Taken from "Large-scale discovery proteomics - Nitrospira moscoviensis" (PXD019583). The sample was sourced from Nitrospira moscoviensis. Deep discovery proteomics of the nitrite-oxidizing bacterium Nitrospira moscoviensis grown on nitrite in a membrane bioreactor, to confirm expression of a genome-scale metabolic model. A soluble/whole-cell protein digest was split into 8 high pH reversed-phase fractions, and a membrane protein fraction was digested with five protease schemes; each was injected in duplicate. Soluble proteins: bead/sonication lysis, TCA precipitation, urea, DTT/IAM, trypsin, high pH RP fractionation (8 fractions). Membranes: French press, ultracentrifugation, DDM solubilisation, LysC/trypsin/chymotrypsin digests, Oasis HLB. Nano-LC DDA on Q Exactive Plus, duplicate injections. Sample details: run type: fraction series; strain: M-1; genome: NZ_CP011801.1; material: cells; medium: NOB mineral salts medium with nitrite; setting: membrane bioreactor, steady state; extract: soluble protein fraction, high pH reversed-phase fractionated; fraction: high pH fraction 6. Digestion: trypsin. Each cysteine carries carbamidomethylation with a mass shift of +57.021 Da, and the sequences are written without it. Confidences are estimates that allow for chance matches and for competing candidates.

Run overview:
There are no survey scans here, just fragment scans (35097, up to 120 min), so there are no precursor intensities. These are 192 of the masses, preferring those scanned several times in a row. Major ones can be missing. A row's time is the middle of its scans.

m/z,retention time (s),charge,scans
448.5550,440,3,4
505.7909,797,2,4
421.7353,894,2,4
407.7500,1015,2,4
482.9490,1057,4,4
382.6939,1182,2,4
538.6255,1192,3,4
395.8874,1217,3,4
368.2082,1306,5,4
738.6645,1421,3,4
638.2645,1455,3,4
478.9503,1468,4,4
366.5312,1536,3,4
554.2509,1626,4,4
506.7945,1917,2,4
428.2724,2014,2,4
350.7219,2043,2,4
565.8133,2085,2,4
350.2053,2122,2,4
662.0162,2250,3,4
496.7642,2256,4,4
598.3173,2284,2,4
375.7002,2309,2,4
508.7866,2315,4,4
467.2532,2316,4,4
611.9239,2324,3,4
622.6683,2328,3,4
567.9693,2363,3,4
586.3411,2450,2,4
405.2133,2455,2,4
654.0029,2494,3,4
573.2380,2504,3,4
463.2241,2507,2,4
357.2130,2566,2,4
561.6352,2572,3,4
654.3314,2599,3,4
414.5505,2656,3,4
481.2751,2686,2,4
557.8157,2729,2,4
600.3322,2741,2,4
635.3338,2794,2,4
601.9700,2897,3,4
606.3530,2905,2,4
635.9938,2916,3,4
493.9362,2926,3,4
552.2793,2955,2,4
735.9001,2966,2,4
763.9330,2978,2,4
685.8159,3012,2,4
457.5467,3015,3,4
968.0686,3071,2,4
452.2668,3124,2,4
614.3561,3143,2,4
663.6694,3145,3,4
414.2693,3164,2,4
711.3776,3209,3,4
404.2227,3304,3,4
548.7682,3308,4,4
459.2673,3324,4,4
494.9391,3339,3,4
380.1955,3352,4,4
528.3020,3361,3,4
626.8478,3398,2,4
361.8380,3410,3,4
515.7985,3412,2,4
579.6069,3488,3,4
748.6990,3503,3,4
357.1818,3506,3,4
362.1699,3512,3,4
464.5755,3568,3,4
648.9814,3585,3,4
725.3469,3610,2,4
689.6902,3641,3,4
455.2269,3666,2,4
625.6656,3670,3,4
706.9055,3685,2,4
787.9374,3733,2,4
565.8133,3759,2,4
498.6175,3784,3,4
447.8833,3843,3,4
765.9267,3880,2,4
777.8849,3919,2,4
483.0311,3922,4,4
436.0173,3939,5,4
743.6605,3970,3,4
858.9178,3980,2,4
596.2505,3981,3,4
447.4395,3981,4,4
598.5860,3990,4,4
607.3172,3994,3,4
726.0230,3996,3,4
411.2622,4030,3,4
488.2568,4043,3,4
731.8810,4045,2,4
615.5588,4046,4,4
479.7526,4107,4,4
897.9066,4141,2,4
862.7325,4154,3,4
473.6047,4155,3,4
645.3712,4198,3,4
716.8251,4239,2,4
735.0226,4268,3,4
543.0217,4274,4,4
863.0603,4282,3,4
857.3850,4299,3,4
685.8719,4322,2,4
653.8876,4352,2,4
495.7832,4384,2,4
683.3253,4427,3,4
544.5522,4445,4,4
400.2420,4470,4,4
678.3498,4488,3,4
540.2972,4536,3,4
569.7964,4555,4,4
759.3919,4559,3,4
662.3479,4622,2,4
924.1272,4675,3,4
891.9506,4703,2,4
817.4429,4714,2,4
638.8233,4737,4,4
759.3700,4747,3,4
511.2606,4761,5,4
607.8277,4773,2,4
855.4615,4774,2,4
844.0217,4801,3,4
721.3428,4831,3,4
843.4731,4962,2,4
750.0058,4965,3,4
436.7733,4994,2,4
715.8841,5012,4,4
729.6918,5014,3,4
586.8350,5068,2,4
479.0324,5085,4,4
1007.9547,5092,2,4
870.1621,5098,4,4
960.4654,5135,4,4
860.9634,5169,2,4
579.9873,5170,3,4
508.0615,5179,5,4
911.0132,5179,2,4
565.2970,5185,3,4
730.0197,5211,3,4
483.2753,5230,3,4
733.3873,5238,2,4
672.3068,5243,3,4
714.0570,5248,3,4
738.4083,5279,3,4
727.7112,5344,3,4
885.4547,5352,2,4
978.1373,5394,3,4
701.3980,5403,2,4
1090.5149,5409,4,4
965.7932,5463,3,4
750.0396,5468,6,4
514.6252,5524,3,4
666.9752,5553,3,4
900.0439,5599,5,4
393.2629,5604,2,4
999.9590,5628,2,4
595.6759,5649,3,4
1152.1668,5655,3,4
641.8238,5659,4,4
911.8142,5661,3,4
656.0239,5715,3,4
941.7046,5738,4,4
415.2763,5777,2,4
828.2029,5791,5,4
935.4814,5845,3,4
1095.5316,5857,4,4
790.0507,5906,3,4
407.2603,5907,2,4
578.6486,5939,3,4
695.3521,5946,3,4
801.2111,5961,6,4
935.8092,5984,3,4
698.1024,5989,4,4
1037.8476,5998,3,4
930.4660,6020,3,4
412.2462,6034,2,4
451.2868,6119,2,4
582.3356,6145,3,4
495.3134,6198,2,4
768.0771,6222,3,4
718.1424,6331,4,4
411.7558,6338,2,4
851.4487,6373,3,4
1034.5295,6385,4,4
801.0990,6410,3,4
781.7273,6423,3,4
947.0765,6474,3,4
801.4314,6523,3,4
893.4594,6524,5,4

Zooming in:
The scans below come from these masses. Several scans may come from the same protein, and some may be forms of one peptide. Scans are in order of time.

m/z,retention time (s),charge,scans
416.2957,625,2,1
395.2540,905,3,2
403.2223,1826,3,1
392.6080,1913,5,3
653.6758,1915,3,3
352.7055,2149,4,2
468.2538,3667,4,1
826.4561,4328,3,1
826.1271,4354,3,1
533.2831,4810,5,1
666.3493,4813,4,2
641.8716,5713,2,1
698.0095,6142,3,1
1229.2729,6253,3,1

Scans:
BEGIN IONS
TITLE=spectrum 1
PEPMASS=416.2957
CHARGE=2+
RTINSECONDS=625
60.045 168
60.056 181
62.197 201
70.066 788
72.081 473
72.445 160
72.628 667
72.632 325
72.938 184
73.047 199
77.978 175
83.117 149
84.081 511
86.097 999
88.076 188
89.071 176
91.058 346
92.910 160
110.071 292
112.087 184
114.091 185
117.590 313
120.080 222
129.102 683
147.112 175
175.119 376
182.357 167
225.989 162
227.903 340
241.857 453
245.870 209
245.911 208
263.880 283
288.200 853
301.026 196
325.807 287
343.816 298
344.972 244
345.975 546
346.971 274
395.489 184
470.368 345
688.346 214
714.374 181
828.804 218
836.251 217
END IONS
Marked peaks: no ion series assigned
Assignment: unidentified

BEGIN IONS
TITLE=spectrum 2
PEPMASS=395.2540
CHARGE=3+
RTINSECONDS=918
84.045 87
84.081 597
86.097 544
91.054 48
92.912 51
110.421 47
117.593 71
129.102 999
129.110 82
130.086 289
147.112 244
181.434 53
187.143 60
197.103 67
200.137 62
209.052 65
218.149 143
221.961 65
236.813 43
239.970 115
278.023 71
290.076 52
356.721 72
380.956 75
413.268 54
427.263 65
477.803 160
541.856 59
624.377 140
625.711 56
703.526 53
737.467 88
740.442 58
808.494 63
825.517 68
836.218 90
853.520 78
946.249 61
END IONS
Marked peaks:
y1: 147.112
y2: 218.149
y9++: 477.803
y10++: 541.856
b7: 740.442
b8: 853.520
b8++: 427.263
y1-H2O: 129.102
y1-NH3: 130.086
y2-H2O: 200.137
K-NH3 immonium: 84.081
L/I immonium: 86.097
Assignment: TKGRPTVLLAK
Estimated probability: 0.99
Source protein: Transketolase (Tktl, A0A0K2GG43)

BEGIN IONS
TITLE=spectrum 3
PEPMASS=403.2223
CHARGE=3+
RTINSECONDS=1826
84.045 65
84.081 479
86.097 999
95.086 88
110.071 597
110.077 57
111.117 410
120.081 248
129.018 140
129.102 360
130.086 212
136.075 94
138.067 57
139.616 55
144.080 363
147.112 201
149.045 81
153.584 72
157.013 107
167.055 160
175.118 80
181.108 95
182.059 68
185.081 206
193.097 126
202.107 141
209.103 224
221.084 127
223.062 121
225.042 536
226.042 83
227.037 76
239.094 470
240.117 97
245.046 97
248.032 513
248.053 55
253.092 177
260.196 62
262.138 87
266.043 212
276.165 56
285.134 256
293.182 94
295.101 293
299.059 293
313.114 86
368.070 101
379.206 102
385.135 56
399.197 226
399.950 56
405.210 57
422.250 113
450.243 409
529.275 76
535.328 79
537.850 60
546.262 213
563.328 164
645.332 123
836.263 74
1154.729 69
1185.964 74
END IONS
Marked peaks:
y1: 147.112
y2: 262.138
y3: 399.197
y4: 546.262
y5: 645.332
b2: 209.103
b4: 379.206
b5: 450.243
b6: 563.328
y1-H2O: 129.102
y1-NH3: 130.086
a2: 181.108
a5: 422.250
K-NH3 immonium: 84.081
L/I immonium: 86.097
H immonium: 110.071
F immonium: 120.081
Assignment: HALGAIVFHDK
Estimated probability: 0.99
Source protein: Dephospho-CoA kinase (coaE, A0A0K2G924)

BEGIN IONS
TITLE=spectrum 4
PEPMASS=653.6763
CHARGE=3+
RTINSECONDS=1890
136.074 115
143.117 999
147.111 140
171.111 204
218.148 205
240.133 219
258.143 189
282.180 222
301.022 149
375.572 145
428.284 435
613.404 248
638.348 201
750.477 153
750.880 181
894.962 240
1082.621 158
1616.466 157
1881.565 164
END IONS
Marked peaks:
y1: 147.111
y2: 218.148
y4: 428.284
y6: 613.404
y16++: 894.962
b2: 171.111
b3: 258.143
b3-H2O: 240.133
a2: 143.117
int PLA: 282.180
Assignment: GISAIENHSNWHGKPLAK
Estimated probability: 0.90
Source protein: Transketolase (Tktl, A0A0K2GG43)

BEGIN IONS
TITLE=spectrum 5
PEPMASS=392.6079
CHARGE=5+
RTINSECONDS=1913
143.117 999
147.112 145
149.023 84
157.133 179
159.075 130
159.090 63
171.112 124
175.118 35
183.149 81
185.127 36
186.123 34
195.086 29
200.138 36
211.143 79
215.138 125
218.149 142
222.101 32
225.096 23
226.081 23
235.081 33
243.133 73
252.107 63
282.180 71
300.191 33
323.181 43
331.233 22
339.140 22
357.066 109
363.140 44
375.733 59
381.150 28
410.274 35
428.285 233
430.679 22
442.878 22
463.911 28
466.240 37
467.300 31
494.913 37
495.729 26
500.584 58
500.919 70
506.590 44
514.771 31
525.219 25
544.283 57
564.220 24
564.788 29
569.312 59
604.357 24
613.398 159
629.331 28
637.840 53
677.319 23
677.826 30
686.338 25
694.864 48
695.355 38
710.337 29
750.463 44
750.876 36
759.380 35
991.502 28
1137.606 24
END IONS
The same neutral mass as scan 4, in a different charge state and at about the same time. Recurring here: that scan's b2, y1, y2, y4 and y6.
Marked peaks:
y1: 147.112
y2: 218.149
y3: 331.233
y4: 428.285
y6: 613.398
y7: 750.463
y7++: 375.733
y10: 1137.606
y10++: 569.312
y11++: 637.840
y12++: 694.864
y13++: 759.380
y13+++: 506.590
y14+++: 544.283
b2: 171.112
y2-H2O: 200.138
y4-H2O: 410.274
y11-NH3++: 629.331
y13-NH3++: 750.876
a2: 143.117
int AI-CO: 157.133
int SA: 159.075
int PL-CO: 183.149
int AI: 185.127
int GK: 186.123
int HG: 195.086
int PL: 211.143
int IE-CO: 215.138
int HS: 225.096
int IE: 243.133
int NH: 252.107
int PLA: 282.180
int HGK: 323.181
int NHS: 339.140
int ENH-H2O: 363.140
int ENH: 381.150
int HSNW: 525.219
W immonium: 159.090
Assignment: GISAIENHSNWHGKPLAK
Estimated probability: 0.99
Source protein: Transketolase (Tktl, A0A0K2GG43)

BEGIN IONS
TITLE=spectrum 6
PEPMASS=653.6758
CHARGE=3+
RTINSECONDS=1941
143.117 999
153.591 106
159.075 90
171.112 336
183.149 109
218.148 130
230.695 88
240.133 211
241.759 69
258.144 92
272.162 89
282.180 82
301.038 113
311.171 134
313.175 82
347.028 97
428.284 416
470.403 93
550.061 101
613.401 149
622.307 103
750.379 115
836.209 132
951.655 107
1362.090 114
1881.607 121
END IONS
The same precursor as scan 4. Shared peaks include that scan's b2, b3, y2, y4 and y6.
Marked peaks:
y2: 218.148
y4: 428.284
y6: 613.401
b2: 171.112
b3: 258.144
y13-H2O++: 750.379
b3-H2O: 240.133
b4-H2O: 311.171
a2: 143.117
int SA: 159.075
int PLA: 282.180
Assignment: GISAIENHSNWHGKPLAK
Estimated probability: 0.90
Source protein: Transketolase (Tktl, A0A0K2GG43)

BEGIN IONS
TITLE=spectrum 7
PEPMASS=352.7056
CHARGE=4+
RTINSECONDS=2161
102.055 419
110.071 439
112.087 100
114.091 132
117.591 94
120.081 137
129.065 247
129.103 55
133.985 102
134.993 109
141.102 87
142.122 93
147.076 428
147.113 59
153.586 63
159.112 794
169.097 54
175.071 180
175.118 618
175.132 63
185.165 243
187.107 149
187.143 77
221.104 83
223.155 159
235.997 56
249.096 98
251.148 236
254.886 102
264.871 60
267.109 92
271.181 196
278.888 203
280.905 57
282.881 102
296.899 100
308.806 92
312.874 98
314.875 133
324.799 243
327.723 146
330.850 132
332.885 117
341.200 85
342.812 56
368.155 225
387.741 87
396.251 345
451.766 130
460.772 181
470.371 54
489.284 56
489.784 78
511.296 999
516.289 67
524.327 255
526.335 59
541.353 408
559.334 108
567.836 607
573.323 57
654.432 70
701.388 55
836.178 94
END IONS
Marked peaks:
y1: 175.118
y4: 541.353
y4++: 271.181
y5: 654.432
y5++: 327.723
y6++: 396.251
y7++: 460.772
y8++: 511.296
y8+++: 341.200
y9++: 567.836
b2: 175.071
y4-NH3: 524.327
y6-NH3++: 387.741
y7-H2O++: 451.766
a2: 147.076
int SV-CO: 159.112
int SV-H2O: 169.097
int SV: 187.107
int HL-CO: 223.155
int EH-H2O: 249.096
int HL: 251.148
int EH: 267.109
int TEH: 368.155
E immonium: 102.055
H immonium: 110.071
R-NH3 immonium: 112.087
Assignment: SSVLTEHLPIRR
Estimated probability: 0.99
Source protein: Vitamin B12-dependent ribonucleotide reductase (nrdJ, A0A0K2GCN6)

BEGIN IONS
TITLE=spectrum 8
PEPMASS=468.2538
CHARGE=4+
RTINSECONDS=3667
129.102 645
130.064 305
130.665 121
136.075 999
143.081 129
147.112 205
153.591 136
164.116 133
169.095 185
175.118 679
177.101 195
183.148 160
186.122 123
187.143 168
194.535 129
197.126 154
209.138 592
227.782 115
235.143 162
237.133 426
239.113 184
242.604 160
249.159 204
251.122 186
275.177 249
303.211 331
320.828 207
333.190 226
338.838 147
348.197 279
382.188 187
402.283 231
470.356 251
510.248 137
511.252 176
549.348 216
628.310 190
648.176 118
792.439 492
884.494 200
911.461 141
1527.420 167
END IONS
Marked peaks:
y1: 175.118
y2: 303.211
y3: 402.283
y4: 549.348
y4++: 275.177
y7: 792.439
y9+++: 348.197
b2: 237.133
b5: 628.310
b3-H2O: 382.188
a2: 209.138
int TH: 239.113
Y immonium: 136.075
Assignment: HVYLDVTHLGADFVKR
Estimated probability: 0.99
Source protein: L-aspartate oxidase (nadB, A0A0K2GI08)

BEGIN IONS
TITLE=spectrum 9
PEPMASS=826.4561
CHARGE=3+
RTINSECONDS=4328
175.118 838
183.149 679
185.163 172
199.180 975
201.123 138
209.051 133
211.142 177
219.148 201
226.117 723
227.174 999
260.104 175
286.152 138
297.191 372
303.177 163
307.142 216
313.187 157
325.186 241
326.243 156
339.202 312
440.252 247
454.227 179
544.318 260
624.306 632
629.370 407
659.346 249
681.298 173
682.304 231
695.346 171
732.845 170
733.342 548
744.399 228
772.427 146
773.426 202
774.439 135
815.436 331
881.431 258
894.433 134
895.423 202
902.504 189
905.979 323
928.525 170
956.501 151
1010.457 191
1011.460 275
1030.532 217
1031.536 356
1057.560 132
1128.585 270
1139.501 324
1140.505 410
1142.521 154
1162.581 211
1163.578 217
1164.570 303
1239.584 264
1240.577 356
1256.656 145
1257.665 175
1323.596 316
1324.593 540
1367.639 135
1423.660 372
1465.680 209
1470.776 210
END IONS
Marked peaks:
y1: 175.118
y5: 629.370
y6: 744.399
y7: 815.436
y8: 928.525
y9: 1057.560
y10: 1128.585
y11: 1256.656
y13: 1470.776
y17++: 905.979
y18++: 956.501
b2: 227.174
a2: 199.180
int IQA: 313.187
y11 13C: 1257.665
Assignment: LIPIQ(deam)TPSGVTIQAEIADTPQKR
Estimated probability: 0.50
Alternative assignments: LIPIQTPSGVTIQAEIADTPQKR at M+1, probability 0.40
Source protein: DUF192 domain-containing protein (NITMOv2_3607, A0A0K2GGN8)

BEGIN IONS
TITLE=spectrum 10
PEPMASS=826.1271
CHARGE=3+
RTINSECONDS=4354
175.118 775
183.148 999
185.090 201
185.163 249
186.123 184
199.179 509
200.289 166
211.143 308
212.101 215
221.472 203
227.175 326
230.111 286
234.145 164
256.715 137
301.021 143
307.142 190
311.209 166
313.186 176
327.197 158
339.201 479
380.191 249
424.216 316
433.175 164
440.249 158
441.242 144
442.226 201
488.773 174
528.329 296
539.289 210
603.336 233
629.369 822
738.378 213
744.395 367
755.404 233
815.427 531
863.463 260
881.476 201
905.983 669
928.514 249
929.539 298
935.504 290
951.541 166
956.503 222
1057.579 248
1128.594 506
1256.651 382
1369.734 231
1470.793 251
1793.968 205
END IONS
Marked peaks:
y1: 175.118
y4: 528.329
y5: 629.369
y6: 744.395
y7: 815.427
y8: 928.514
y10: 1128.594
y11: 1256.651
y12: 1369.734
y13: 1470.793
y17++: 905.983
y18++: 956.503
b2: 227.175
a2: 199.179
int IP-CO: 183.148
int PS: 185.090
int IP: 211.143
int QT-H2O: 212.101
int QT: 230.111
int IQA: 313.186
int PIQ: 339.201
int PIQT: 440.249
int IQAE: 442.226
Assignment: LIPIQTPSGVTIQAEIADTPQKR
Estimated probability: 0.99
Source protein: DUF192 domain-containing protein (NITMOv2_3607, A0A0K2GGN8)

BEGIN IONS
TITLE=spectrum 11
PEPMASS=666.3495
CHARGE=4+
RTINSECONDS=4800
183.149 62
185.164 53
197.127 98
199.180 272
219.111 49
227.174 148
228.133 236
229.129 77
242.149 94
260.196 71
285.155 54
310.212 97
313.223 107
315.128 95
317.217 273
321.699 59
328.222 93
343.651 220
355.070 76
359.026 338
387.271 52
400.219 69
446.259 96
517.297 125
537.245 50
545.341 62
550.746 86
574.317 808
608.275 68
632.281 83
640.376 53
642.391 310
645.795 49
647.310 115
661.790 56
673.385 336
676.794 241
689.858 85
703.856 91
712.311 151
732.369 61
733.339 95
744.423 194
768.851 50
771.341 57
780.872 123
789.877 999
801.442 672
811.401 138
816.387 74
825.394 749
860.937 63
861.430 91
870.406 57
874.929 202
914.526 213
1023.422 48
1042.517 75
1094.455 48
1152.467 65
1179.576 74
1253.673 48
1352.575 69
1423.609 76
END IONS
Marked peaks:
y2: 260.196
y3: 317.217
y4: 446.259
y5: 517.297
y6: 574.317
y7: 673.385
y8: 744.423
y9: 801.442
y10: 914.526
b2: 227.174
b3: 328.222
b9: 1042.517
b10: 1179.576
b12++: 647.310
b13++: 703.856
b14++: 732.369
b15++: 789.877
b16++: 825.394
b17++: 874.929
b3-H2O: 310.212
b15-H2O++: 780.872
b16-H2O++: 816.387
a2: 199.180
int GGL: 228.133
int LGA: 242.149
int GGLG: 285.155
int GAEG: 315.128
Assignment: ILTVEDHYAHGGLGDAVLGAVGAEGIK
Estimated probability: 0.99
Source protein: Transketolase (Tktl, A0A0K2GG43)

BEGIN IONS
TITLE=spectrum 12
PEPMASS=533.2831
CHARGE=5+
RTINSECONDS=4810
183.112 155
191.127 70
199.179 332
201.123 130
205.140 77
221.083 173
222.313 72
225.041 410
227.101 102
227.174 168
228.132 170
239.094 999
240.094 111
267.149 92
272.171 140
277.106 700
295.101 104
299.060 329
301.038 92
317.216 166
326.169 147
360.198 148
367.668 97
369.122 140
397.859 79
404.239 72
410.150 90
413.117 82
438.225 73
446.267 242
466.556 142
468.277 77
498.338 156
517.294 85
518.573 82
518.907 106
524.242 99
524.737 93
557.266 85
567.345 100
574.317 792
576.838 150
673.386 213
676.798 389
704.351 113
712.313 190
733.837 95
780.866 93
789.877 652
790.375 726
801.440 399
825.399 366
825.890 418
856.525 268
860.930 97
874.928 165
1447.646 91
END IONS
The same neutral mass as scan 11, at another charge and at about the same time. Shared peaks include scan 11's b15++, b16++, b17++, y3, y5, y6, y7 and y9.
Marked peaks:
y3: 317.216
y5: 517.294
y6: 574.317
y7: 673.386
y9: 801.440
b2: 227.174
b15++: 789.877
b16++: 825.399
b17++: 874.928
b15-H2O++: 780.866
a2: 199.179
int GGL: 228.132
b15++ 13C: 790.375
Assignment: ILTVEDHYAHGGLGDAVLGAVGAEGIK
Estimated probability: 0.90
Source protein: Transketolase (Tktl, A0A0K2GG43)

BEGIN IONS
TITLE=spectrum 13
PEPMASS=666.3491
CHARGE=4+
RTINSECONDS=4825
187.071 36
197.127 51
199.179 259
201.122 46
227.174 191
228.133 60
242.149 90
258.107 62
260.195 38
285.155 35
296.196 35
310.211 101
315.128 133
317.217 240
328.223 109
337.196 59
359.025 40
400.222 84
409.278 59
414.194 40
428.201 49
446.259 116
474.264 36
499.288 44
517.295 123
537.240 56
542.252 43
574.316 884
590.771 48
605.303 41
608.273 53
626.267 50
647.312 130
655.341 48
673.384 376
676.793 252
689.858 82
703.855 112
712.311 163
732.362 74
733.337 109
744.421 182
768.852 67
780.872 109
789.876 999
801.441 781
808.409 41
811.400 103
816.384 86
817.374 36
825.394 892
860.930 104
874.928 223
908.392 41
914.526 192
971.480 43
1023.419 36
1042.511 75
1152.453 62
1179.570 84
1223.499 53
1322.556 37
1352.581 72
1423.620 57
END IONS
Same precursor as scan 11 and at about the same time. Shared peaks include that scan's y3, y4, y5, y6, y7, y8, y9 and y10.
Marked peaks:
y2: 260.195
y3: 317.217
y4: 446.259
y5: 517.295
y6: 574.316
y7: 673.384
y7++: 337.196
y8: 744.421
y9: 801.441
y10: 914.526
b2: 227.174
b3: 328.223
b7: 808.409
b8: 971.480
b9: 1042.511
b10: 1179.570
b12++: 647.312
b13++: 703.855
b14++: 732.362
b15++: 789.876
b16++: 825.394
b17++: 874.928
y5-H2O: 499.288
b3-H2O: 310.211
b4-H2O: 409.278
b15-H2O++: 780.872
b16-H2O++: 816.384
a2: 199.179
int DA: 187.071
int TV: 201.122
int GGL: 228.133
int LGA: 242.149
int GAE: 258.107
int GGLG: 285.155
int GAEG: 315.128
Assignment: ILTVEDHYAHGGLGDAVLGAVGAEGIK
Estimated probability: 0.99
Source protein: Transketolase (Tktl, A0A0K2GG43)

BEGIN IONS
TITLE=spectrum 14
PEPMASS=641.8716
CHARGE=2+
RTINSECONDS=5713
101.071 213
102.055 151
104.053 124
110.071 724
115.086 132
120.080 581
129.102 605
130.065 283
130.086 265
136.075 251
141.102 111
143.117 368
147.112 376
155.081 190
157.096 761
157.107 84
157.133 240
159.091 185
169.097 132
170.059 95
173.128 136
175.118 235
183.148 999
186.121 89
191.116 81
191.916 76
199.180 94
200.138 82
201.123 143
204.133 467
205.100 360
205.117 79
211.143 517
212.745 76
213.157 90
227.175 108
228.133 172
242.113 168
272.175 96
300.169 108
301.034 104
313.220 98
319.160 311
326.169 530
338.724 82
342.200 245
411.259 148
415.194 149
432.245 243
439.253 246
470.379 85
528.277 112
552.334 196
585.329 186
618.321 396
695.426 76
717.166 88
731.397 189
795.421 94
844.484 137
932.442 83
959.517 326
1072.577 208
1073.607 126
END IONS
Marked peaks:
y1: 147.112
y2: 204.133
y3: 319.160
y4: 432.245
y5: 618.321
y6: 731.397
y7: 844.484
y8: 959.517
y10++: 585.329
b2: 211.143
b4: 439.253
b5: 552.334
y1-H2O: 129.102
y1-NH3: 130.086
y2-H2O: 186.121
a2: 183.148
a4: 411.259
int PLD: 326.169
int LDL: 342.200
int WLD: 415.194
int DLIW: 528.277
W immonium: 159.091
Assignment: IPLDLIWLDGK
Estimated probability: 0.99
Source protein: DUF192 domain-containing protein (NITMOv2_3607, A0A0K2GGN8)

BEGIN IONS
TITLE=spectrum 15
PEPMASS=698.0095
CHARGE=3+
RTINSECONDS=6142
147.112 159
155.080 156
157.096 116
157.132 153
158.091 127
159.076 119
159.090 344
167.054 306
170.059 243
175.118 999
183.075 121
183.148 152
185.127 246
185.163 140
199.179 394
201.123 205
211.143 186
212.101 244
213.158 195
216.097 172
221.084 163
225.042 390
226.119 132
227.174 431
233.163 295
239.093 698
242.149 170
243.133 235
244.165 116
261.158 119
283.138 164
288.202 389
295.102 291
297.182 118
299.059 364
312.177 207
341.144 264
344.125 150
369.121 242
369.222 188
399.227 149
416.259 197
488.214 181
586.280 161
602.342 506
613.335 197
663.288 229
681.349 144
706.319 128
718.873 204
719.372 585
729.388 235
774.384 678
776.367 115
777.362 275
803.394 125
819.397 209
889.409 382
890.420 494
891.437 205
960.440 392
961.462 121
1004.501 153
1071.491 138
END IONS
Marked peaks:
y1: 175.118
y2: 288.202
y3: 416.259
y4: 602.342
y6: 774.384
y7: 889.409
y8: 960.440
b2: 211.143
b7: 819.397
y1-NH3: 158.091
a2: 183.148
int PNE: 341.144
int PNEF: 488.214
int PNEFFA: 706.319
W immonium: 159.090
Assignment: IPNEFFAALEADGDWQLR
Estimated probability: 0.99
Source protein: Vitamin B12-dependent ribonucleotide reductase (nrdJ, A0A0K2GCN6)

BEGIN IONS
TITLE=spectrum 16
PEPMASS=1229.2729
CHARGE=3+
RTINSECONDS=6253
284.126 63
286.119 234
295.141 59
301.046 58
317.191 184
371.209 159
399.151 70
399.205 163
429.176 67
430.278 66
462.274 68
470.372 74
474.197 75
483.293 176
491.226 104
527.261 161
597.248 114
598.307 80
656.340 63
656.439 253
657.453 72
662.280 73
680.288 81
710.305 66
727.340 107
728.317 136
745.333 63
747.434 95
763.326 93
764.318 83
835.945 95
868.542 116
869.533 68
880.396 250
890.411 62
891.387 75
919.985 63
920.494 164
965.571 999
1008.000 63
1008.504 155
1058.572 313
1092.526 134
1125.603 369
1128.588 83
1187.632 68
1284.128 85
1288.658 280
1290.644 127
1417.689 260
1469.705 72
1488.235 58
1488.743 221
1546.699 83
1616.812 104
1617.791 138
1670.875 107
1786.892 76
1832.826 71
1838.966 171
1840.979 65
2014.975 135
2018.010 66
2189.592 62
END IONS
Marked peaks:
y3: 317.191
y4: 430.278
y6: 656.439
y8: 868.542
y9: 965.571
y9++: 483.293
y10: 1125.603
y11: 1288.658
y12: 1417.689
y13: 1488.743
y14: 1616.812
y16: 1786.892
b5: 491.226
b9: 891.387
b5-NH3: 474.197
Assignment: AAYNAAAEEFEGLTTLPM(ox)GIQAEYCPPDLLIAAR at M+3
Estimated probability: 0.85
Alternative assignments: something unlisted, probability 0.15
Source protein: Vitamin B12-dependent ribonucleotide reductase (nrdJ, A0A0K2GCN6)

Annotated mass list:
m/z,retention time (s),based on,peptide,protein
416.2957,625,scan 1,no label,-
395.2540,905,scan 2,TKGRPTVLLAK,Tktl
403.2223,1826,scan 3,HALGAIVFHDK,coaE
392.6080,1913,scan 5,GISAIENHSNWHGKPLAK,Tktl
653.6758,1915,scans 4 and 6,GISAIENHSNWHGKPLAK,Tktl
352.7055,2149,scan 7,SSVLTEHLPIRR,nrdJ
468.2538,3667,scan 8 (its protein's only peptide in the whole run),HVYLDVTHLGADFVKR,nadB (rests on one peptide)
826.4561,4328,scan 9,LIPIQ(deam)TPSGVTIQAEIADTPQKR (uncertain),DUF192 domain-containing protein (A0A0K2GGN8)
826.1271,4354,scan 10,LIPIQTPSGVTIQAEIADTPQKR,DUF192 domain-containing protein (A0A0K2GGN8)
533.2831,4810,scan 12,ILTVEDHYAHGGLGDAVLGAVGAEGIK,Tktl
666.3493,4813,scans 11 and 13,ILTVEDHYAHGGLGDAVLGAVGAEGIK,Tktl
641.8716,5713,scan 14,IPLDLIWLDGK,DUF192 domain-containing protein (A0A0K2GGN8)
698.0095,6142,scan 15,IPNEFFAALEADGDWQLR,nrdJ
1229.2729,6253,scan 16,AAYNAAAEEFEGLTTLPM(ox)GIQAEYCPPDLLIAAR at M+3,nrdJ

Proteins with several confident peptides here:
- Scans 2, 4, 5, 6, 11, 12 and 13: 3 peptides of Transketolase (Tktl, A0A0K2GG43). These scans cover residues 233-243, 249-266 and 557-583 of its 621 residues.
- Scans 7, 15 and 16: 3 peptides of Vitamin B12-dependent ribonucleotide reductase (nrdJ, A0A0K2GCN6). These scans cover residues 389-406, 602-635 and 1094-1105 of its 1176 residues.
- Scans 9, 10 and 14: 2 peptides of DUF192 domain-containing protein (NITMOv2_3607, A0A0K2GGN8). These scans cover residues 65-87 and 122-132 of its 189 residues.